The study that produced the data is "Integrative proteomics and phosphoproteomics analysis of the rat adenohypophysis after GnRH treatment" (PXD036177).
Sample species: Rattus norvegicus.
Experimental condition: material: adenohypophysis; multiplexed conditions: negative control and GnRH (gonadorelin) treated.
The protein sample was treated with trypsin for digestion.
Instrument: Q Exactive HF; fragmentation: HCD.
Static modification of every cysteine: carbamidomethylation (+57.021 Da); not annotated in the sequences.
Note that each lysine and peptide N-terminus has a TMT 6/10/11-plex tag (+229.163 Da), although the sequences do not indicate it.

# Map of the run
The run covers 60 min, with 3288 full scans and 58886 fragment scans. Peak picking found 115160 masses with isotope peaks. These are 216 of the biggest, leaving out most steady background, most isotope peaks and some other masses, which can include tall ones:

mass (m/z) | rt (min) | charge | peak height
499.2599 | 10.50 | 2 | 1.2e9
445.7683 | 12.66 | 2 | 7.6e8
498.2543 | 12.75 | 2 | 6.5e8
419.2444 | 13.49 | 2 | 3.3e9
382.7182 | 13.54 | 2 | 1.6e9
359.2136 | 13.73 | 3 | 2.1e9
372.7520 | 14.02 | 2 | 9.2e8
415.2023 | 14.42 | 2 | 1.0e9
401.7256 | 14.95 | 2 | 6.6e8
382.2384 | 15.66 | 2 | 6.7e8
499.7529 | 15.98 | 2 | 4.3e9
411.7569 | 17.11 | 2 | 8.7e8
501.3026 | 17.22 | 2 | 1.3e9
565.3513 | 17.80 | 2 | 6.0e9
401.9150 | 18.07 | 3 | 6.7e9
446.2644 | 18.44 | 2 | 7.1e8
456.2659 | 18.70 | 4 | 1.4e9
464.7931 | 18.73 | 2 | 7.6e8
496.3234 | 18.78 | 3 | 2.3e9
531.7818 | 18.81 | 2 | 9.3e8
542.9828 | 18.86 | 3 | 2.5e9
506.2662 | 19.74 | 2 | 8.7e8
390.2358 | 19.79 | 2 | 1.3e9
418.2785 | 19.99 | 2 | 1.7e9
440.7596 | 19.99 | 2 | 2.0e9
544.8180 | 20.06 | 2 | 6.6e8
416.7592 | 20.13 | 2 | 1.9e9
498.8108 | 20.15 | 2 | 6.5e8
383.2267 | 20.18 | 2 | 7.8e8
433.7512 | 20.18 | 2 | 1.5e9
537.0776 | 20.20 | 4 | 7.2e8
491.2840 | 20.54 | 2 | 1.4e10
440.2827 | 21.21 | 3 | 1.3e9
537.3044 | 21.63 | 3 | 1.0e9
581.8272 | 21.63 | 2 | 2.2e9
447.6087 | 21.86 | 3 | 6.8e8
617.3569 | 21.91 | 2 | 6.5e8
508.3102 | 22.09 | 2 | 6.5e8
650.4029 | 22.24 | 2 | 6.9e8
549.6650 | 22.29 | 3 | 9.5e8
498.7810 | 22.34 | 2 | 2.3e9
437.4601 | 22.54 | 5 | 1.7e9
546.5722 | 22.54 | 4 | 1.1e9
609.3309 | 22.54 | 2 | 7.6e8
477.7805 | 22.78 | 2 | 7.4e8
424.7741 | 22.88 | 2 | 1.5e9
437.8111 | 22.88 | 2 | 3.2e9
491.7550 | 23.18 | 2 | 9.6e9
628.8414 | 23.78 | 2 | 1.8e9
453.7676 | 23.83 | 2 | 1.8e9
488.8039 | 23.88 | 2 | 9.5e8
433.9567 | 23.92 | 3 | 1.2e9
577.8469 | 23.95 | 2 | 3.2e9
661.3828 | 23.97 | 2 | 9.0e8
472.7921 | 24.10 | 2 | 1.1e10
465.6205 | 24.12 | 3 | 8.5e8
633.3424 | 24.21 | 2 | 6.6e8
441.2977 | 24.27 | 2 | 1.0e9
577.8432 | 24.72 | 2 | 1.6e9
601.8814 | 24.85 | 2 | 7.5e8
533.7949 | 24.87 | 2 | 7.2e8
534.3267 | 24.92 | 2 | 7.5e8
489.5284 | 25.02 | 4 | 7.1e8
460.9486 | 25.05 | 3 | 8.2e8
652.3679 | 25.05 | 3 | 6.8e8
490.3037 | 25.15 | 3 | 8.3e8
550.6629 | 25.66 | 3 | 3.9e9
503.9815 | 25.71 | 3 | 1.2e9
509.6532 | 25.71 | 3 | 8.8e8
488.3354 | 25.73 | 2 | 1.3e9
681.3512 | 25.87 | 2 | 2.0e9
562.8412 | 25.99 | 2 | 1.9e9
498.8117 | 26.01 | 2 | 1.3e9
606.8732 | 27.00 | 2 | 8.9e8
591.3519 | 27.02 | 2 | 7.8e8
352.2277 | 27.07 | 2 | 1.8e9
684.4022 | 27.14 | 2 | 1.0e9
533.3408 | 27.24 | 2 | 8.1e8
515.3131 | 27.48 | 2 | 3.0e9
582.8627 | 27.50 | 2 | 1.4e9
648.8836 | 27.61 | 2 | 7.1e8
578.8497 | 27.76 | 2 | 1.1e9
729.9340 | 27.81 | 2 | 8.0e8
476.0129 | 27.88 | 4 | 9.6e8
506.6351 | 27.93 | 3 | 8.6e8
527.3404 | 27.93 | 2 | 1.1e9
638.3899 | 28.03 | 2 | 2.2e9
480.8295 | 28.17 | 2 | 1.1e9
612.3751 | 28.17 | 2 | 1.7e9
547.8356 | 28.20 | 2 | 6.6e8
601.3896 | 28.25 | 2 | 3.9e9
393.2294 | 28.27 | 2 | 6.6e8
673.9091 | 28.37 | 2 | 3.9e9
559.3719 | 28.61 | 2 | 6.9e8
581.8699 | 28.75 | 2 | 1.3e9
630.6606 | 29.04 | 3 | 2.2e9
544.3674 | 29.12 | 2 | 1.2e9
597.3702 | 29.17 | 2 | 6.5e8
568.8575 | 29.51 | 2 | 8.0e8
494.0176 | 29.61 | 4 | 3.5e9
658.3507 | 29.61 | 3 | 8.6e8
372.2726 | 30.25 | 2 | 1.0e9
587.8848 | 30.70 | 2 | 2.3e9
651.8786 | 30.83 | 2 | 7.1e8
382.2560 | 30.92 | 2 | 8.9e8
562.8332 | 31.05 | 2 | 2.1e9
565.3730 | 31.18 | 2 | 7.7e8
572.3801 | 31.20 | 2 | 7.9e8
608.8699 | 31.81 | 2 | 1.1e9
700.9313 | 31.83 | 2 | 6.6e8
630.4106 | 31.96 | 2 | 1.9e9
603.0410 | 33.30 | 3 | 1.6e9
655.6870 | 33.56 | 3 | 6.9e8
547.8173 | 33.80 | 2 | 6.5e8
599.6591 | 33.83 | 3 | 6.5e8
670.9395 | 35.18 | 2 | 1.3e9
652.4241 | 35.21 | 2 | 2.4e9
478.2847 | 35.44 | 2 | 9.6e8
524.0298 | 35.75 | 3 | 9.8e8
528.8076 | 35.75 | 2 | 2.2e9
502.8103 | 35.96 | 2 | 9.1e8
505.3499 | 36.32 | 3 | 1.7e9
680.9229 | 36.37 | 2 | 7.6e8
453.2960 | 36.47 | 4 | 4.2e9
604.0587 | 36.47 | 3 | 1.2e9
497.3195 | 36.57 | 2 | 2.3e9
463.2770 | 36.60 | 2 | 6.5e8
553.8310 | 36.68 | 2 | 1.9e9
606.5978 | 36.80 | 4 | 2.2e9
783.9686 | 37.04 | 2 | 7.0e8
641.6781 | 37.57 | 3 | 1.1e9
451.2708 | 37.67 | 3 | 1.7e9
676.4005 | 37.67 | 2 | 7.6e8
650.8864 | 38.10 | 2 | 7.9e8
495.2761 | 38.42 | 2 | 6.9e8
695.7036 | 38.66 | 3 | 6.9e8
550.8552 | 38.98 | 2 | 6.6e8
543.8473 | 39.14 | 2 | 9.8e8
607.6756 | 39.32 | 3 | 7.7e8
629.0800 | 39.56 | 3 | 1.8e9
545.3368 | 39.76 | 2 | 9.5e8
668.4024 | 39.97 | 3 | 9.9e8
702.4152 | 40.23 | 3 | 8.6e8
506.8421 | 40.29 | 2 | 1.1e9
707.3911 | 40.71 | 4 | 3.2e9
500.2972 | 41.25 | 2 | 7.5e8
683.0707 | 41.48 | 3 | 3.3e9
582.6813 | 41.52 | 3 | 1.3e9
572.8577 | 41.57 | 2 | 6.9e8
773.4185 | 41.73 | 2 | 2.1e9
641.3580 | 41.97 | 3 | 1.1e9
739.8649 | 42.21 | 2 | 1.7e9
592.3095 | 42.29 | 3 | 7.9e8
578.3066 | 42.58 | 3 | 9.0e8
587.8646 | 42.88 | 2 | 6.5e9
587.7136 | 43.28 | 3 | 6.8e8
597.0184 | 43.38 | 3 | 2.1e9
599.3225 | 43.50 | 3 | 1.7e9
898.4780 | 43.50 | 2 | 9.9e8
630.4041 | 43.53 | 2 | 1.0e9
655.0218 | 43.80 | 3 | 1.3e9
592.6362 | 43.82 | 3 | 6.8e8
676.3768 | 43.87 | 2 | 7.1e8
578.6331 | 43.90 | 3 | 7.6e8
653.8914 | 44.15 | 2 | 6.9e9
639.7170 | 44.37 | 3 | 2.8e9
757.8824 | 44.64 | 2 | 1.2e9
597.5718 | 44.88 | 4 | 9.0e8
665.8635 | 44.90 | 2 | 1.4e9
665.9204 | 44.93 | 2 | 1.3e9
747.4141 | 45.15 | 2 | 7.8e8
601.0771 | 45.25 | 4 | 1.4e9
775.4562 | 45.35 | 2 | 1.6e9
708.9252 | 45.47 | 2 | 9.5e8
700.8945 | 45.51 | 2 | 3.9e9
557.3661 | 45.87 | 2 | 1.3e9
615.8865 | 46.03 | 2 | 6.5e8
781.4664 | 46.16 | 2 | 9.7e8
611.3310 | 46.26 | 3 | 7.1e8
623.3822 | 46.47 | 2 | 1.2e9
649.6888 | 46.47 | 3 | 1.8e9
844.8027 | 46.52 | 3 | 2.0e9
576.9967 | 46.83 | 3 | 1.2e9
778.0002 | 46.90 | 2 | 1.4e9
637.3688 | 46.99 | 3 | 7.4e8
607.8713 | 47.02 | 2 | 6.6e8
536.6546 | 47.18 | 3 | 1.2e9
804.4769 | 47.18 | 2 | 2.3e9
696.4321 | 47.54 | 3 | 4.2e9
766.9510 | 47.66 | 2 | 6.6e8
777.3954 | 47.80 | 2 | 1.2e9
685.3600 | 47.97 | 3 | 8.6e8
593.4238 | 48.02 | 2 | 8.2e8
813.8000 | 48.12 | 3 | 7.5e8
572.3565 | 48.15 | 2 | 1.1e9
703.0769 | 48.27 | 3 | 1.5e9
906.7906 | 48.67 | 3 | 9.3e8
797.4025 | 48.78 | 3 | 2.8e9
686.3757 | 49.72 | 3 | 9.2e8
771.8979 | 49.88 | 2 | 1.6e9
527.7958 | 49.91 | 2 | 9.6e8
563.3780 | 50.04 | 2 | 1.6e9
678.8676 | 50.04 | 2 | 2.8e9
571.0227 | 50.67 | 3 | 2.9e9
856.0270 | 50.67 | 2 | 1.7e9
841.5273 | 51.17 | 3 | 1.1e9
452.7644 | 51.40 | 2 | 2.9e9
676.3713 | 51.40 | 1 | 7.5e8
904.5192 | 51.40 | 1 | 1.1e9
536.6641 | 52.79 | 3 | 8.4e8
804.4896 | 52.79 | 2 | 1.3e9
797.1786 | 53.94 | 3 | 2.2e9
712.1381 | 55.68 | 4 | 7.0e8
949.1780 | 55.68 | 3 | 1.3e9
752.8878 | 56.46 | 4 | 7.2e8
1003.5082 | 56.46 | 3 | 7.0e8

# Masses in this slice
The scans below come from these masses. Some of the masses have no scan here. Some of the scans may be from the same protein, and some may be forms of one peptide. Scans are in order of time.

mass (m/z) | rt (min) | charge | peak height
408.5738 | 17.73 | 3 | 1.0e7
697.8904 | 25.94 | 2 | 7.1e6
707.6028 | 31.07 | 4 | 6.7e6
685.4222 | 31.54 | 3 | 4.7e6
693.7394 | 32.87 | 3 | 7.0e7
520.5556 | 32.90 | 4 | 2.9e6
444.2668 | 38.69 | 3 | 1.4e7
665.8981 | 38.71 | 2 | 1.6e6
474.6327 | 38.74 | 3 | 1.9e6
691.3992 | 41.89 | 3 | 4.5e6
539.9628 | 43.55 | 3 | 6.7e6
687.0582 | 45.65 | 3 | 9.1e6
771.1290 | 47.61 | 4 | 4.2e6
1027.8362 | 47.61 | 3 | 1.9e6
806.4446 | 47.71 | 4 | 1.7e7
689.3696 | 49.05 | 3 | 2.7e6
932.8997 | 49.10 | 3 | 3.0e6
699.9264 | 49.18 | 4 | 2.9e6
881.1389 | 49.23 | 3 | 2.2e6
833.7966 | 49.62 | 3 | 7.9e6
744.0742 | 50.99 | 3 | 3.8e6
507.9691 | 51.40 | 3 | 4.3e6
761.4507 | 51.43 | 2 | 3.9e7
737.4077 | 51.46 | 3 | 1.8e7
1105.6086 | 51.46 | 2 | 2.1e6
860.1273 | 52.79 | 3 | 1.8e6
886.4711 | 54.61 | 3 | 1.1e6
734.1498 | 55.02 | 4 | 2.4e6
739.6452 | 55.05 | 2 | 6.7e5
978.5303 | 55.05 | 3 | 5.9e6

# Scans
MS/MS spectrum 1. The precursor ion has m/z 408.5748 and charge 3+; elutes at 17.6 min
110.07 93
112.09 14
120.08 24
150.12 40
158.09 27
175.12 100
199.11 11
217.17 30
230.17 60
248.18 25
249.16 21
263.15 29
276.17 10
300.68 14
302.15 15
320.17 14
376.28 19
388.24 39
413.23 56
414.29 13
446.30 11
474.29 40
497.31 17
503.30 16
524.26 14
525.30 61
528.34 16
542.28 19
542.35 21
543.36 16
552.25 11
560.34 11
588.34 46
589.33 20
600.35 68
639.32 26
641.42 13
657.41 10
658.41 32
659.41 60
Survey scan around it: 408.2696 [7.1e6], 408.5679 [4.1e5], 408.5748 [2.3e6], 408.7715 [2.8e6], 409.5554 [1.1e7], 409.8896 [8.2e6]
Interpretation: SAHVPSLQR
Confidence in the match: 70%
Other possibilities: another sequence or form (30%)
Labelled peaks:
110.07  immonium H
112.09  immonium R-NH3
158.09  y1-NH3
175.12  y1
230.17  cleaved tag
263.15  b3++
300.68  y5++
388.24  b2
497.31  a3
503.30  y4
525.30  b3
600.35  y5

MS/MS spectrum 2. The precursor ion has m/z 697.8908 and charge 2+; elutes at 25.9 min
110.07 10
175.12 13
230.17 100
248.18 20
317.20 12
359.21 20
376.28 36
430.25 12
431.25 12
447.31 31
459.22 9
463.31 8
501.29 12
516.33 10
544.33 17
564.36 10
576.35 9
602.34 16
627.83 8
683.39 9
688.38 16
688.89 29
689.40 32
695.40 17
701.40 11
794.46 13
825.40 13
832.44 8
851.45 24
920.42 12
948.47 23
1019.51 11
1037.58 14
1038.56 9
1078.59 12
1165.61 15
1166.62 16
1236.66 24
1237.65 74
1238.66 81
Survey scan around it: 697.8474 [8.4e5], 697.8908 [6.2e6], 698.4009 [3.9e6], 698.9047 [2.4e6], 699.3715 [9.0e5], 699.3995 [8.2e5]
Interpretation: SGGIGSMEAK
Confidence in the match: 99%
Labelled peaks:
230.17  cleaved tag
317.20  b1
376.28  y1
431.25  b3
447.31  y2
516.33  a4
544.33  b4
576.35  y3
688.38  b6
688.89  p-H2O++
689.40  y4-H2O
851.45  y6
948.47  b8
1019.51  b9
1078.59  y9

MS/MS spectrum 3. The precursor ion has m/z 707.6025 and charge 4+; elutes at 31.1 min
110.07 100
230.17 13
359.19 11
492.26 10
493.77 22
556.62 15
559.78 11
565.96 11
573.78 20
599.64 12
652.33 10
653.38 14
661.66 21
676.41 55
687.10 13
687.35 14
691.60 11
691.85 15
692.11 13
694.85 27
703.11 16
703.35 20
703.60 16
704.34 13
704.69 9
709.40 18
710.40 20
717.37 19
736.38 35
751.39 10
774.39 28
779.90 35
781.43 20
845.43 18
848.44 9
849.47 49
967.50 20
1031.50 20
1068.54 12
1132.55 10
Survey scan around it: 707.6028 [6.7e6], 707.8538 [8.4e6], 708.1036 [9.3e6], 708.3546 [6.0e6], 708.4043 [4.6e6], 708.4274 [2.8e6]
Interpretation: YQSAGLHCLELGHTGEAGPQAM(ox)VR
Confidence in the match: 99%
Labelled peaks:
110.07  immonium H
230.17  cleaved tag
359.19  y6++
492.26  y4
493.77  b7++
565.96  b13+++
573.78  b8++
599.64  b14+++
653.38  y6-CH4SO
661.66  b16+++
691.60  p-CH4SO++++
691.85  p-CH4SO++++ isotope
692.11  p-CH4SO++++ 2nd isotope
694.85  b10++
703.11  p-H2O++++
703.35  p-NH3++++
703.60  p-NH3++++ isotope
704.34  b18+++
717.37  y6
736.38  b5
751.39  b11++
774.39  y7
779.90  b12++
781.43  y8-CH4SO
845.43  y8
848.44  b13++
849.47  b6
967.50  y10-CH4SO
1031.50  y10
1068.54  y11-CH4SO
1132.55  y11

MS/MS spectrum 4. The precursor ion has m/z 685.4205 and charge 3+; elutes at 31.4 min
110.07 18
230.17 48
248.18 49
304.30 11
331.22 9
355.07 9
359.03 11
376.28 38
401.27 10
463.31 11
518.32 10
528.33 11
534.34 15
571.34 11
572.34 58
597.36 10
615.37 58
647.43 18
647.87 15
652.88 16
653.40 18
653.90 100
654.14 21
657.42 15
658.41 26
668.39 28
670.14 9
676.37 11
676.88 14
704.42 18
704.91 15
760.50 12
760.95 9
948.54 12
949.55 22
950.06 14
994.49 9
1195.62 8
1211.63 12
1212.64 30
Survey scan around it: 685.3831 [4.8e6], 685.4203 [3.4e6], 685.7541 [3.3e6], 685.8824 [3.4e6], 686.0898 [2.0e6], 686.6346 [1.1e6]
Interpretation: DVKPHCVLLASK
Confidence in the match: 99%
Labelled peaks:
110.07  immonium H
230.17  cleaved tag
376.28  y1
401.27  b3++
463.31  y2
518.32  b5++
534.34  y3
647.43  y4
647.87  b7++
704.42  b8++
760.50  y5
760.95  b9++

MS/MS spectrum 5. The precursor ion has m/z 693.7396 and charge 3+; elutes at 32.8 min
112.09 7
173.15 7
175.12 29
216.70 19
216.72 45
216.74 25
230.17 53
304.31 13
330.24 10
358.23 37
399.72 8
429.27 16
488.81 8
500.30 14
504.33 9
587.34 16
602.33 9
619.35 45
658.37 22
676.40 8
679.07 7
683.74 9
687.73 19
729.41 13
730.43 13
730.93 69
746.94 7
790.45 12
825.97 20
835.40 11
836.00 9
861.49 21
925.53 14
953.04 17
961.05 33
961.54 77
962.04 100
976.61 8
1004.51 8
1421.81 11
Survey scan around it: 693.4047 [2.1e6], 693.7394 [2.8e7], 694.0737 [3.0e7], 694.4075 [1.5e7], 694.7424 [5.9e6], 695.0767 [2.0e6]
Interpretation: QAASAASTSVKPIFSR
Confidence in the match: 99%
Labelled peaks:
112.09  immonium R-NH3
175.12  y1
230.17  cleaved tag
330.24  a1
358.23  b1
429.27  b2
488.81  y6++
500.30  b3
587.34  b4
602.33  y5-NH3
619.35  y5
658.37  b5
687.73  p-H2O+++
729.41  b6
730.93  b11++
746.94  y12++
790.45  y13++
825.97  y14++
836.00  b13++
861.49  y15++
953.04  b15++
976.61  y6
1004.51  b9

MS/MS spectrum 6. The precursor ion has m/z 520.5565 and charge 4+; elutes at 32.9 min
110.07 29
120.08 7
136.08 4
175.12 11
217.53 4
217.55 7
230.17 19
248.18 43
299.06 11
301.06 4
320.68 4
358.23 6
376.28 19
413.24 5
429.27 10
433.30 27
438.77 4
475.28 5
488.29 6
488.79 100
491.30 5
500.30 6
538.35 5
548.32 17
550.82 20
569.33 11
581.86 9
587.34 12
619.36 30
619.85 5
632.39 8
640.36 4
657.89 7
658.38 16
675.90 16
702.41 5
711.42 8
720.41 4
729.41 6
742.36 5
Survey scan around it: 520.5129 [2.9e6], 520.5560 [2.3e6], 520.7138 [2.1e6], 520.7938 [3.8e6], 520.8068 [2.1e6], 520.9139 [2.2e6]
The same neutral mass as scan 5, at another charge and at about the same time. Recurring here: that scan's b1, b2, b4, b5, b6, y1 and y5.
Interpretation: QAASAASTSVKPIFSR
Confidence in the match: 99%
Labelled peaks:
120.08  immonium F
175.12  y1
230.17  cleaved tag
358.23  b1
429.27  b2
538.35  y7++
569.33  b4-H2O
581.86  y8++
587.34  b4
619.36  y5
632.39  y9++
640.36  b5-H2O
658.38  b5
675.90  y10++
702.41  y11-H2O++
711.42  y11++
729.41  b6

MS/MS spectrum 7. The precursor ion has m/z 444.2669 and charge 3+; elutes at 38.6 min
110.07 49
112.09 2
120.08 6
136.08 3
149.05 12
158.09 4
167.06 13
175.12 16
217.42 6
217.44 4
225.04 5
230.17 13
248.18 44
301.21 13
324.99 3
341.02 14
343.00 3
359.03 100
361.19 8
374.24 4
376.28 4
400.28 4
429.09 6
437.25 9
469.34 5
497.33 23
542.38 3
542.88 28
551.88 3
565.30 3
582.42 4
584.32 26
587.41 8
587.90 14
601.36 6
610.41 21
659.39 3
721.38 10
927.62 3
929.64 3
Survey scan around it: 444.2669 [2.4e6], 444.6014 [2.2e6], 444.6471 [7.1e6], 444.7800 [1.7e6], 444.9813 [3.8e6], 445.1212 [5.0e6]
Interpretation: APVLHFYVR
Confidence in the match: 99%
Labelled peaks:
110.07  immonium H
112.09  immonium R-NH3
120.08  immonium F
136.08  immonium Y
158.09  y1-NH3
175.12  y1
230.17  cleaved tag
301.21  b1
361.19  y5++
374.24  b5++
437.25  y3
469.34  a3
497.33  b3
582.42  a4
584.32  y4
610.41  b4
721.38  y5

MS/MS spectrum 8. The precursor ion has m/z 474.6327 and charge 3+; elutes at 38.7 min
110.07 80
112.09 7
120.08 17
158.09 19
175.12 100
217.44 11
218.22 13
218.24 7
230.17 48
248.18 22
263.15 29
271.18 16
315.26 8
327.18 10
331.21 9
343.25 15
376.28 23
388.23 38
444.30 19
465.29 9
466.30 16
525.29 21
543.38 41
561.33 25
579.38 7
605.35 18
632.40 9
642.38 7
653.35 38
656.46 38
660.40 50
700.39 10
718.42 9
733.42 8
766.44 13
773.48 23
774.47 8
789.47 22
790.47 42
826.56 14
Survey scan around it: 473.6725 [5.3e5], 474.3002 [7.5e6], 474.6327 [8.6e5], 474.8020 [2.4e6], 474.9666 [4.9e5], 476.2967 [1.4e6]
Interpretation: TLVLLGAHGVGR
Confidence in the match: 99%
Labelled peaks:
110.07  immonium H
112.09  immonium R-NH3
158.09  y1-NH3
175.12  y1
230.17  cleaved tag
263.15  y5++
327.18  y7++
331.21  b1
388.23  y4
444.30  b2
525.29  y5
543.38  b3
653.35  y7
656.46  b4
766.44  y8
826.56  b6

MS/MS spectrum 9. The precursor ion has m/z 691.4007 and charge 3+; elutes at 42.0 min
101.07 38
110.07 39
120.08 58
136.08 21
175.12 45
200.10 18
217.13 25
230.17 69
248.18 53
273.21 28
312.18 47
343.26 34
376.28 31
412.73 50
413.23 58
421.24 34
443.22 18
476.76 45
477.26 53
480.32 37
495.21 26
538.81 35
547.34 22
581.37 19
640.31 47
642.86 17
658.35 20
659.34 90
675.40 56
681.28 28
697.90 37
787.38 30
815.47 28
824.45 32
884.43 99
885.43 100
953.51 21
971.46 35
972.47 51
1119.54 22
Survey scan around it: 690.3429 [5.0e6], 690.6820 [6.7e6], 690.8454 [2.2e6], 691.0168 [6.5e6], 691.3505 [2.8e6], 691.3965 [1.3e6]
Interpretation: ELITEAQAQAIGAGNK
Confidence in the match: 90%
Labelled peaks:
101.07  immonium Q
230.17  cleaved tag
376.28  y1
547.34  y3
675.40  y5
815.47  b5
Another precursor seems to contribute: LHTQDQFSPFSFSSGR, charge 3, m/z 690.68; its peaks: y1 175.12, b2 480.32, y6 640.31, y7 787.38, b5 824.45, y8 884.43, y9 971.46

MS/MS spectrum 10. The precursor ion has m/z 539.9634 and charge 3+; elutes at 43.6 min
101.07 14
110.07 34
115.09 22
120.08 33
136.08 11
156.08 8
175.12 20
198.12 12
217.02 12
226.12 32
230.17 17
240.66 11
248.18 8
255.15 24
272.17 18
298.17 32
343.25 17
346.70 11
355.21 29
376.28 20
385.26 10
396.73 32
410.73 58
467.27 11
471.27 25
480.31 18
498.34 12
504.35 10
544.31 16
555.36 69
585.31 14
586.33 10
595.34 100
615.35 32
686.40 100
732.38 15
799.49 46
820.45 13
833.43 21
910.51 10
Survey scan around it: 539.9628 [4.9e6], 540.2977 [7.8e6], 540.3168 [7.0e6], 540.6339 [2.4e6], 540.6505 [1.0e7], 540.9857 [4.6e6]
Interpretation: GWAAAVTFNPQAR
Confidence in the match: 99%
Labelled peaks:
101.07  immonium Q
120.08  immonium F
175.12  y1
230.17  cleaved tag
471.27  y4
544.31  b3
585.31  y5
615.35  b4
732.38  y6
833.43  y7
Another precursor seems to contribute: LHDPQLMGIIPR, charge 3, m/z 540.32; its peaks: y2 272.17, y3 385.26, b2 480.31, y4 498.34, y5 555.36, b3 595.34, y7 799.49, b5 820.45

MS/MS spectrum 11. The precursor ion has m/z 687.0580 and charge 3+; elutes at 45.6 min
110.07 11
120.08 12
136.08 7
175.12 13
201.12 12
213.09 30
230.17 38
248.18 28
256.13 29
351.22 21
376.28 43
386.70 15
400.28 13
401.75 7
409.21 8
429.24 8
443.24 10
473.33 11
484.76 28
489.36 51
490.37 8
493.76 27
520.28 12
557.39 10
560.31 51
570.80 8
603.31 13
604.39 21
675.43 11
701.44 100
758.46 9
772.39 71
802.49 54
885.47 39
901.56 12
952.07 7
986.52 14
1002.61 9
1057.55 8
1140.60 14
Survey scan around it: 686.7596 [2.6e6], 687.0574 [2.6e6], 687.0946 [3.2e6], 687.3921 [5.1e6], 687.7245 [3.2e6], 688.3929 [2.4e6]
Interpretation: AVCPDITATVTPDLK
Confidence in the match: 99%
Labelled peaks:
201.12  TV internal
213.09  PD internal
230.17  cleaved tag
351.22  y4++
376.28  y1
400.28  b2
401.75  y5++
489.36  y2
560.31  b3
604.39  y3
701.44  y4
772.39  b5
802.49  y5
885.47  b6
901.56  y6
986.52  b7
1002.61  y7
1057.55  b8
1140.60  b9-H2O

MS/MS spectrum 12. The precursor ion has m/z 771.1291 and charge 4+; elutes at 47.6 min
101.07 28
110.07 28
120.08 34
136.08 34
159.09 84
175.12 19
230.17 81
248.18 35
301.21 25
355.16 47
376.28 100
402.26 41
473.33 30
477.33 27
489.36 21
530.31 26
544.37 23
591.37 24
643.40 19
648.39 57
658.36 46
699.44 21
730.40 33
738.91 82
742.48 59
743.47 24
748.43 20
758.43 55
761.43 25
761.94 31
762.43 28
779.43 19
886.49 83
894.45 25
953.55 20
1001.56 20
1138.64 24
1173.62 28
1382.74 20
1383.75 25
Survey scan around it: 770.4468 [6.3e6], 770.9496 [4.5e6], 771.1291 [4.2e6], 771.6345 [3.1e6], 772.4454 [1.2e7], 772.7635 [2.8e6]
Interpretation: SVNLDQWTPEQIQCMQDMGNTK
Confidence in the match: 99%
Labelled peaks:
101.07  immonium Q
159.09  immonium W
230.17  cleaved tag
355.16  PEQ internal
376.28  y1
477.33  y2
530.31  b3
591.37  y3
643.40  b4
648.39  y4
758.43  b5
761.43  y5-H2O
779.43  y5
886.49  b6
894.45  y6
1173.62  b8

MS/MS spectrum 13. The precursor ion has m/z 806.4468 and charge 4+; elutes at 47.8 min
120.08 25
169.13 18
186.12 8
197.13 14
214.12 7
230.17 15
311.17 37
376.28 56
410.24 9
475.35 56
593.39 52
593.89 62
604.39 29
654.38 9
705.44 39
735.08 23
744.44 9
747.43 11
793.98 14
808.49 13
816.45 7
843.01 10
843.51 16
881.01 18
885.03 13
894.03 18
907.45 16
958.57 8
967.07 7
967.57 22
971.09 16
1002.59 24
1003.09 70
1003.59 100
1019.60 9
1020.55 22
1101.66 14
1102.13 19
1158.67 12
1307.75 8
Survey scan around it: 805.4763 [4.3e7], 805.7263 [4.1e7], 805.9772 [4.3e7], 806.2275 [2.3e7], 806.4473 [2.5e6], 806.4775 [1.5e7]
Interpretation: IGPSYCLPPTFPVASVPCKPGGPIPR
Confidence in the match: 60%
Other possibilities: another sequence or form (40%)
Labelled peaks:
120.08  immonium F
230.17  cleaved tag
654.38  y10++
735.08  y19+++
747.43  b5
881.01  y15++
907.45  b6
1020.55  b7
1102.13  y19++
1158.67  y20++
1307.75  y10

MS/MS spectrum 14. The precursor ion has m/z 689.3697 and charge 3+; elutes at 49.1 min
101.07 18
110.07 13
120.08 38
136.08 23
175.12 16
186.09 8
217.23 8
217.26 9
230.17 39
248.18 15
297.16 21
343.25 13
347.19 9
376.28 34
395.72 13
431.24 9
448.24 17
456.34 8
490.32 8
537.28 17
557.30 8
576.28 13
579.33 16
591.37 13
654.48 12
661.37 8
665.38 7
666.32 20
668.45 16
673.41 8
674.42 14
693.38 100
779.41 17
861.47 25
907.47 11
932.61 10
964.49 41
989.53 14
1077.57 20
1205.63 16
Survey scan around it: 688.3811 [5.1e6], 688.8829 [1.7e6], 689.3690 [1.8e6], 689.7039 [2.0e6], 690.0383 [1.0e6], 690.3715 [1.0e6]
Interpretation: TTFNPAQLGQLESAFGR
Confidence in the match: 99%
Labelled peaks:
101.07  immonium Q
120.08  immonium F
175.12  y1
186.09  GQ internal
230.17  cleaved tag
297.16  PAQ internal
537.28  y5
579.33  b3
665.38  a4
666.32  y6
693.38  b4
779.41  y7
861.47  b6
907.47  y8
964.49  y9
989.53  b7
1077.57  y10
1205.63  y11

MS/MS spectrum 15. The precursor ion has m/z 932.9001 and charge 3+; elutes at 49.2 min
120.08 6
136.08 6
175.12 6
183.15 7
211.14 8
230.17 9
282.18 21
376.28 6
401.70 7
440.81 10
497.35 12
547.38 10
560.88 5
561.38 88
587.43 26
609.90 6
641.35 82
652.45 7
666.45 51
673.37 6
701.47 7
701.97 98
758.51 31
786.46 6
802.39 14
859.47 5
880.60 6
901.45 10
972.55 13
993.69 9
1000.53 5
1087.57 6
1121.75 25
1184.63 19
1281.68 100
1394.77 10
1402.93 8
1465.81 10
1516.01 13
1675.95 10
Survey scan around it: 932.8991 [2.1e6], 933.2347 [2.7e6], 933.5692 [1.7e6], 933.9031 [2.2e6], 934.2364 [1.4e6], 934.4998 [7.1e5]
Interpretation: KPPVLQPLALPPDLSVGQALER
Confidence in the match: 99%
Labelled peaks:
175.12  y1
183.15  PL-CO internal
211.14  PL internal
230.17  cleaved tag
282.18  PLA internal
440.81  b4++
497.35  b5++
561.38  b6++
587.43  b1
609.90  b7++
641.35  y12++
666.45  b8++
673.37  y6
701.97  b9++
758.51  b10++
859.47  y8
880.60  b4
972.55  y9
993.69  b5
1087.57  y10
1121.75  b6
1184.63  y11
1281.68  y12
1394.77  y13
1402.93  b9
1465.81  y14
1516.01  b10
1675.95  y16

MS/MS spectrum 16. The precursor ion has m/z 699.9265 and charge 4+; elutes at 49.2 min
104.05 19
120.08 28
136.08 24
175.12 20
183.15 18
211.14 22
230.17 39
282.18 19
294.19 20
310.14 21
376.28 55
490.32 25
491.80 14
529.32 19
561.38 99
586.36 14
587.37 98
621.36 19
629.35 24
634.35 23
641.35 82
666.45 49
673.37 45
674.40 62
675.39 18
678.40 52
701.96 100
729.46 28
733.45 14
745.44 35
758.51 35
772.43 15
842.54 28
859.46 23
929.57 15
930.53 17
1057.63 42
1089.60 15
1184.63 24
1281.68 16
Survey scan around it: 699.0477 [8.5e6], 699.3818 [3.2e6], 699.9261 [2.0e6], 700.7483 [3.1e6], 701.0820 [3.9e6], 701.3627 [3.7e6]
Same neutral mass as scan 15, at another charge and at about the same time. The peaks in common include scan 15's b9++, b10++, y1, y6, y8, y11, y12 and y12++.
Interpretation: KPPVLQPLALPPDLSVGQALER
Confidence in the match: 90%
Labelled peaks:
175.12  y1
230.17  cleaved tag
282.18  PLA internal
310.14  PPD internal
561.38  b6++
641.35  y12++
666.45  b8++
673.37  y6
701.96  b9++
758.51  b10++
772.43  y7
859.46  y8
1184.63  y11
1281.68  y12

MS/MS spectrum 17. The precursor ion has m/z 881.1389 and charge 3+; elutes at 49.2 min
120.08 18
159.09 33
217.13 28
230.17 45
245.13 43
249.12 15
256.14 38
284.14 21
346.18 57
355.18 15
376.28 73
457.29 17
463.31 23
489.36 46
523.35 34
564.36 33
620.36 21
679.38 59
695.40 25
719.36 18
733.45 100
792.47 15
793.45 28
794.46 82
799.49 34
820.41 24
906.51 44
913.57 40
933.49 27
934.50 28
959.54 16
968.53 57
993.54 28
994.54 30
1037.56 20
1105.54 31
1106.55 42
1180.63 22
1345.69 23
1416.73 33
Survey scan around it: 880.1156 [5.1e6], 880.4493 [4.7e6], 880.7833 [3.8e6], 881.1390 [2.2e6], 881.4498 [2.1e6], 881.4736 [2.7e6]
Interpretation: SLFESIMSTQSSSNPNNVLK
Confidence in the match: 90%
Labelled peaks:
120.08  immonium F
230.17  cleaved tag
376.28  y1
457.29  y6++
489.36  y2
799.49  y5-NH3
906.51  b6
913.57  y6
1037.56  b7
1106.55  y18++

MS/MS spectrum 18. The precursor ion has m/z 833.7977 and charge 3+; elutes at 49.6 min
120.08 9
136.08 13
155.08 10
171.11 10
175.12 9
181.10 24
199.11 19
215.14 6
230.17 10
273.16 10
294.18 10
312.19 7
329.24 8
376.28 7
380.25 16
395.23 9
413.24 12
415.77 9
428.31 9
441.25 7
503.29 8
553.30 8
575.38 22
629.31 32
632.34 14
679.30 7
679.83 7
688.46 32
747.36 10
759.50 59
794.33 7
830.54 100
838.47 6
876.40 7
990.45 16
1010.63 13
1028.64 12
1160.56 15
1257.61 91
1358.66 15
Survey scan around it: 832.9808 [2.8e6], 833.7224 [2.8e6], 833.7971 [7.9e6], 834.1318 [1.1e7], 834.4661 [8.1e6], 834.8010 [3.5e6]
Interpretation: VVFIAAPTITPGLNEDESLQR
Confidence in the match: 99%
Labelled peaks:
120.08  immonium F
155.08  PG internal
171.11  GL internal
175.12  y1
181.10  PT-H2O internal
199.11  PT internal
215.14  TI internal
230.17  cleaved tag
294.18  PTI-H2O internal
312.19  PTI internal
329.24  b1
413.24  PTIT internal
428.31  b2
503.29  y4
575.38  b3
629.31  y11++
632.34  y5
679.83  y12++
688.46  b4
747.36  y6
759.50  b5
830.54  b6
876.40  y7
990.45  y8
1010.63  b8-H2O
1028.64  b8
1160.56  y10
1257.61  y11
1358.66  y12

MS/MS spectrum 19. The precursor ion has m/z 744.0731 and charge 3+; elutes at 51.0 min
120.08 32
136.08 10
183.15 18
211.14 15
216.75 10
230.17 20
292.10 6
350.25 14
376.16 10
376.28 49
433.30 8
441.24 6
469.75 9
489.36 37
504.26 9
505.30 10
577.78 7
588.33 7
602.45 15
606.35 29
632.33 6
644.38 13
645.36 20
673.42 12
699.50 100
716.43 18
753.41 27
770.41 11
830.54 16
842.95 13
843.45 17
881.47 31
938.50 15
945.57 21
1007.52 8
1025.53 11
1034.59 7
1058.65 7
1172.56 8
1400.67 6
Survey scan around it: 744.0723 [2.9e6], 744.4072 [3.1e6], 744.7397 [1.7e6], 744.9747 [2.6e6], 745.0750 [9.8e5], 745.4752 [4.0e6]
Interpretation: GAFTFQGSM(ox)IDMPLLK
Confidence in the match: 99%
Labelled peaks:
120.08  immonium F
183.15  PL-CO internal
211.14  PL internal
230.17  cleaved tag
292.10  GSM(ox) internal
350.25  y4++
376.16  M(ox)ID internal
376.28  y1
489.36  y2
505.30  b3
588.33  b4-H2O
602.45  y3
606.35  b4
699.50  y4
753.41  b5
830.54  y5
881.47  b6
938.50  b7
945.57  y6
1007.52  b8-H2O
1025.53  b8
1058.65  y7
1172.56  b9
1400.67  b11

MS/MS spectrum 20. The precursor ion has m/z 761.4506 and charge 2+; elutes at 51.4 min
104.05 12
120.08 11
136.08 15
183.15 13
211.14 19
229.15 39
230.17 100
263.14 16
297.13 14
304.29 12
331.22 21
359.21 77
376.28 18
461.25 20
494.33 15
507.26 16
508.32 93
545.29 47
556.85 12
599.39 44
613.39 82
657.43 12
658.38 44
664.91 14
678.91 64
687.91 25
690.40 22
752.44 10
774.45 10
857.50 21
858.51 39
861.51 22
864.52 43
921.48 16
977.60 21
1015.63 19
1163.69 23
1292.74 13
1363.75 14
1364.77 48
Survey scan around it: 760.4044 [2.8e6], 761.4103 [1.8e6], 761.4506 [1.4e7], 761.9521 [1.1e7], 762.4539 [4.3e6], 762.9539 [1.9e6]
Interpretation: EWIKPIMF
Confidence in the match: 99%
Labelled peaks:
104.05  immonium M
120.08  immonium F
183.15  PI-CO internal
211.14  PI internal
230.17  cleaved tag
297.13  y2
331.22  a1
359.21  b1
507.26  y4
508.32  b4++
545.29  b2
556.85  b5++
613.39  b6++
657.43  WIK internal
658.38  b3
678.91  b7++
752.44  p-H2O++
864.52  y5
977.60  y6
1015.63  b4
1163.69  y7

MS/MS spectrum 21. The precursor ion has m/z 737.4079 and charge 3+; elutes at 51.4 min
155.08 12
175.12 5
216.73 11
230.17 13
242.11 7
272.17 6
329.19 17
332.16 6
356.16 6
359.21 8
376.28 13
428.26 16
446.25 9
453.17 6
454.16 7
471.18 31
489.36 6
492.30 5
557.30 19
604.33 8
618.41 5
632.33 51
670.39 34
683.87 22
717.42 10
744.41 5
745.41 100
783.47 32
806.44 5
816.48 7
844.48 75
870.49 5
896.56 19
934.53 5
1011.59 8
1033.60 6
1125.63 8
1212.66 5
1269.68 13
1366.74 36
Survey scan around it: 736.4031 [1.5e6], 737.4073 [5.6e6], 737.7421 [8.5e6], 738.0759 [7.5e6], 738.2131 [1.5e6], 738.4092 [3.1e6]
Interpretation: ESWLVPGSNDLLLEVGPR
Confidence in the match: 99%
Labelled peaks:
155.08  PG internal
175.12  y1
230.17  cleaved tag
242.11  PGS internal
272.17  y2
329.19  y3
356.16  PGSN internal
359.21  b1
428.26  y4
446.25  b2
471.18  PGSND internal
557.30  y5
604.33  a3
632.33  b3
670.39  y6
683.87  y13++
717.42  a4
745.41  b4
783.47  y7
816.48  a5
844.48  b5
896.56  y8
1011.59  y9
1125.63  y10
1212.66  y11
1269.68  y12
1366.74  y13

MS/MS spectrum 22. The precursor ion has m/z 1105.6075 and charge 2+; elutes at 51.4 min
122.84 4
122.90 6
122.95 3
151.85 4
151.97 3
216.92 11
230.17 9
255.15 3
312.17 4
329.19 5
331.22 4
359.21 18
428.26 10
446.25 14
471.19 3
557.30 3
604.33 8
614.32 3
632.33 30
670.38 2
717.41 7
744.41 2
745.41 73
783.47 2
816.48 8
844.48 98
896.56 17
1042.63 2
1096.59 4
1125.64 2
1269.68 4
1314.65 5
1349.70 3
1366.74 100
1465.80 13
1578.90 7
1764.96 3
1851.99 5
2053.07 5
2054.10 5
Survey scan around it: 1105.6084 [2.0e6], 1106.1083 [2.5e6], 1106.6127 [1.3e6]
Same neutral mass as scan 21, at another charge and at about the same time. Shared peaks include scan 21's y4, y5, y6, y7, y8, y10, y12 and y13.
Interpretation: ESWLVPGSNDLLLEVGPR
Confidence in the match: 99%
Labelled peaks:
230.17  cleaved tag
255.15  y2-NH3
312.17  y3-NH3
329.19  y3
331.22  a1
359.21  b1
428.26  y4
446.25  b2
471.19  PGSND internal
557.30  y5
604.33  a3
614.32  b3-H2O
632.33  b3
670.38  y6
717.41  a4
745.41  b4
783.47  y7
816.48  a5
844.48  b5
896.56  y8
1096.59  p-H2O++
1125.64  y10
1269.68  y12
1314.65  b10
1349.70  y13-NH3
1366.74  y13
1465.80  y14
1578.90  y15
1764.96  y16
1851.99  y17

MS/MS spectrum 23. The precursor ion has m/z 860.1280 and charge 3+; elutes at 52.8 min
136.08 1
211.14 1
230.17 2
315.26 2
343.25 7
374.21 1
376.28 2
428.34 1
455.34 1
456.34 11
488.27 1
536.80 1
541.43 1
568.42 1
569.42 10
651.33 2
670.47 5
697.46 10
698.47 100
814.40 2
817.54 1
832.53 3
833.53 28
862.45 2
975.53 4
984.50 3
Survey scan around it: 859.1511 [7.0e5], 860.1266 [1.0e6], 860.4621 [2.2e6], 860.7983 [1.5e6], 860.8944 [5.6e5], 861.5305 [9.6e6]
Interpretation: QSGSTTALPLYFVGLYCDK
Confidence in the match: 90%
Labelled peaks:
136.08  immonium Y
230.17  cleaved tag
376.28  y1
651.33  y3
814.40  y4
862.45  b7
975.53  b8
984.50  y6

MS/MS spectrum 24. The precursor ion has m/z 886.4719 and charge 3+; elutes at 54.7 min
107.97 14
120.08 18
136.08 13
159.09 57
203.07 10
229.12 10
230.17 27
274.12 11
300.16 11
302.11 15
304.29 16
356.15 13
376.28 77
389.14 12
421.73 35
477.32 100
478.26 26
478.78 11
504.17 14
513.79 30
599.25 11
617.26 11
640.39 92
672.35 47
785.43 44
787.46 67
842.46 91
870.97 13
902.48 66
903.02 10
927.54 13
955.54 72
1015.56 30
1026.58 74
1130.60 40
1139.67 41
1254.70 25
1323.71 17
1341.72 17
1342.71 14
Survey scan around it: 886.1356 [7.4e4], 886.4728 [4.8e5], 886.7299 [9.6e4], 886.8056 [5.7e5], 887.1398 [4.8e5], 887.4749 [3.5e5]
Interpretation: ANQELGLALDSWDLDFYTK
Confidence in the match: 99%
Labelled peaks:
120.08  immonium F
136.08  immonium Y
159.09  immonium W
203.07  DS internal
229.12  LD internal
230.17  cleaved tag
274.12  SW internal
300.16  ELG internal
302.11  WD internal
376.28  y1
389.14  DSW internal
477.32  y2
504.17  DSWD internal
640.39  y3
672.35  b4
785.43  b5
787.46  y4
842.46  b6
902.48  y5
927.54  a7
955.54  b7
1015.56  y6
1026.58  b8
1130.60  y7
1139.67  b9
1254.70  b10
1323.71  b11-H2O
1341.72  b11

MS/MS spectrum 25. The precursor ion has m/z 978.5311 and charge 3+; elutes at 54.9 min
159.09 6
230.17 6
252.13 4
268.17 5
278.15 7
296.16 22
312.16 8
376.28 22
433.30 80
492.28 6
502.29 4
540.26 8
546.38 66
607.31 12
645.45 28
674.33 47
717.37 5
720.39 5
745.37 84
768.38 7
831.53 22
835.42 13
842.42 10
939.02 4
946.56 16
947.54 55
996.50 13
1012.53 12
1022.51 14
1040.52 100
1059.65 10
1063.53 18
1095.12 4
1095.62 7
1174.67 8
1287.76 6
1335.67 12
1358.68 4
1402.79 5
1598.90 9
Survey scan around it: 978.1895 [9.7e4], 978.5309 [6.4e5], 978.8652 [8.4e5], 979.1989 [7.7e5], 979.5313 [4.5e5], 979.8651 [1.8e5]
Interpretation: SGQGDAPPTPPTPVDLDLDWVLGK
Confidence in the match: 99%
Labelled peaks:
159.09  immonium W
230.17  cleaved tag
278.15  PPT-H2O internal
296.16  PPT internal
312.16  PVD internal
376.28  y1
433.30  y2
492.28  PPTPV internal
502.29  b3
540.26  PVDLD internal
546.38  y3
607.31  PPTPVD internal
645.45  y4
674.33  b5
717.37  a6
745.37  b6
831.53  y5
842.42  b7
939.02  y15-NH3++
946.56  y6
947.54  y15++
1012.53  a9
1022.51  b9-H2O
1040.52  b9
1059.65  y7
1174.67  y8
1287.76  y9
1335.67  b12
1402.79  y10
1598.90  y12

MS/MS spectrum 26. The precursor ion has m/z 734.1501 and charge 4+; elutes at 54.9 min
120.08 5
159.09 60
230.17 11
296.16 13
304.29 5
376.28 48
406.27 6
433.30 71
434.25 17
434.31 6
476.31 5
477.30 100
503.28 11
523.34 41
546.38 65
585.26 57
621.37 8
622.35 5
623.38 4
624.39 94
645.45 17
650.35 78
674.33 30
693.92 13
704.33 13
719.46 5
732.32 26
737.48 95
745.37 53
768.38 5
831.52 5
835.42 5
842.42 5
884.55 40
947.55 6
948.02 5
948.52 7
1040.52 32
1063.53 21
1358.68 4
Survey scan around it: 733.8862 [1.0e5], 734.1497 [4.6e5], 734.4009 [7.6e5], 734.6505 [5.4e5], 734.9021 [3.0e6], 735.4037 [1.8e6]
The same neutral mass as scan 25, in a different charge state and at about the same time. Recurring here: scan 25's b5, b6, b7, b9, y1, y2, y3 and y4.
Interpretation: SGQGDAPPTPPTPVDLDLDWVLGK
Confidence in the match: 90%
Labelled peaks:
159.09  immonium W
230.17  cleaved tag
296.16  PPT internal
376.28  y1
433.30  y2
546.38  y3
645.45  y4
674.33  b5
745.37  b6
842.42  b7
1040.52  b9

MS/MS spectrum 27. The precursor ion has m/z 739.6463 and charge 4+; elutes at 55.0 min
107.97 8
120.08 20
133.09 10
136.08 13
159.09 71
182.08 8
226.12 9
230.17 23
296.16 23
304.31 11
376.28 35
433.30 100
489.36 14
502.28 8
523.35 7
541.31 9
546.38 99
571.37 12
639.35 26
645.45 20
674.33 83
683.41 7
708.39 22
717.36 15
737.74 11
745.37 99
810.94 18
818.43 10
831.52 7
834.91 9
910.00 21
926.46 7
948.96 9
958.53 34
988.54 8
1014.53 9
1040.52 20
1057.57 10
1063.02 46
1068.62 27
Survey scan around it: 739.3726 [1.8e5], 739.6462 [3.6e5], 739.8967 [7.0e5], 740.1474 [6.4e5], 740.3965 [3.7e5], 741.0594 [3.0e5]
Against scan 25, this peptide measures about 21.98 Da heavier. The peaks in common include that scan's b5, b6, b9, y1, y2, y3, y4 and y5. Shifted by that mass, divided by the ion's charge: that scan's y15++ to 958.53.
Interpretation: SGQGDAPPTPPTPVDLDLDWVLGK with a sodium ion in place of a proton (+21.982 Da) (unlocalised)
Confidence in the match: 90%
Labelled peaks:
159.09  immonium W
230.17  cleaved tag
296.16  PPT internal
376.28  y1
433.30  y2
502.28  b3
546.38  y3
645.45  y4
674.33  b5
745.37  b6
810.94  y12++
831.52  y5
910.00  y14++
958.53  y15++
1040.52  b9
1057.57  y17++

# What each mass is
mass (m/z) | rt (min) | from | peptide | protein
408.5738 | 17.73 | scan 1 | SAHVPSLQR (uncertain) | Acss2, if the peptide is right
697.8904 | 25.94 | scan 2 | SGGIGSMEAK | Pfas
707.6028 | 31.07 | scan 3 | YQSAGLHCLELGHTGEAGPQAM(ox)VR | Pfas
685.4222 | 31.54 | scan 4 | DVKPHCVLLASK | Cask
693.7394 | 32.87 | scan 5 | QAASAASTSVKPIFSR | Ndufa6
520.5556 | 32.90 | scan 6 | QAASAASTSVKPIFSR | Ndufa6
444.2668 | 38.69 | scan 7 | APVLHFYVR | Pfas
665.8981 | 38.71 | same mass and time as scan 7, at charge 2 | APVLHFYVR | Pfas
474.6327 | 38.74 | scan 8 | TLVLLGAHGVGR | Cask
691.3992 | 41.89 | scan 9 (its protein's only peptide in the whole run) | ELITEAQAQAIGAGNK | Nom1 (rests on one peptide)
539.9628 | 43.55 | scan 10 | GWAAAVTFNPQAR | Pfas
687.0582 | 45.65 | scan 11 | AVCPDITATVTPDLK | Pfas
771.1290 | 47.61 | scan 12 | SVNLDQWTPEQIQCMQDMGNTK | Smap1
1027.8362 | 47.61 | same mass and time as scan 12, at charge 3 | SVNLDQWTPEQIQCMQDMGNTK | Smap1
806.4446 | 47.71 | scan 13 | IGPSYCLPPTFPVASVPCKPGGPIPR (uncertain) | Pfas, if the peptide is right
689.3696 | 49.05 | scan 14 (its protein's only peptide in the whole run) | TTFNPAQLGQLESAFGR | Prop1 (rests on one peptide)
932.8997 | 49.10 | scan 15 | KPPVLQPLALPPDLSVGQALER | Pfas
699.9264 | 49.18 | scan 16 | KPPVLQPLALPPDLSVGQALER | Pfas
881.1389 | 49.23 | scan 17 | SLFESIMSTQSSSNPNNVLK | Pfas
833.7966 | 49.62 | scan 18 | VVFIAAPTITPGLNEDESLQR | Cask
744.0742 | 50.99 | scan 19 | GAFTFQGSM(ox)IDMPLLK | Clybl
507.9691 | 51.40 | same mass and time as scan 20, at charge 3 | EWIKPIMF | Pfas
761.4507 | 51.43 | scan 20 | EWIKPIMF | Pfas
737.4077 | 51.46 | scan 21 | ESWLVPGSNDLLLEVGPR | Pfas
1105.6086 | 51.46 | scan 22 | ESWLVPGSNDLLLEVGPR | Pfas
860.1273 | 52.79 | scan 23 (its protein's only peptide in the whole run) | QSGSTTALPLYFVGLYCDK | Mrpl44 (rests on one peptide)
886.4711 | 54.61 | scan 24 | ANQELGLALDSWDLDFYTK | Pfas
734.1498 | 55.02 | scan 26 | SGQGDAPPTPPTPVDLDLDWVLGK | Pfas
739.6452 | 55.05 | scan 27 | SGQGDAPPTPPTPVDLDLDWVLGK and a sodium ion in place of a proton (+21.982 Da), position not fixed by the fragments | Pfas
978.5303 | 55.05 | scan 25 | SGQGDAPPTPPTPVDLDLDWVLGK | Pfas

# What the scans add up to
- Scans 2, 3, 7, 10, 11, 15, 16, 17, 20, 21, 22, 24, 25, 26 and 27: 11 peptides of Phosphoribosylformylglycinamidine synthase (Pfas, D4AB17). These scans cover residues 2-10, 76-93, 187-205, 249-268, 419-436, 611-634, 645-666, 828-842, 967-990 and 1127-1139 of its 1337 residues. Scan 13 may belong here too.
- Scans 4, 8 and 18: 3 peptides of Peripheral plasma membrane protein CASK (Cask, Q62915). These scans cover residues 141-152, 724-735 and 837-857 of its 909 residues.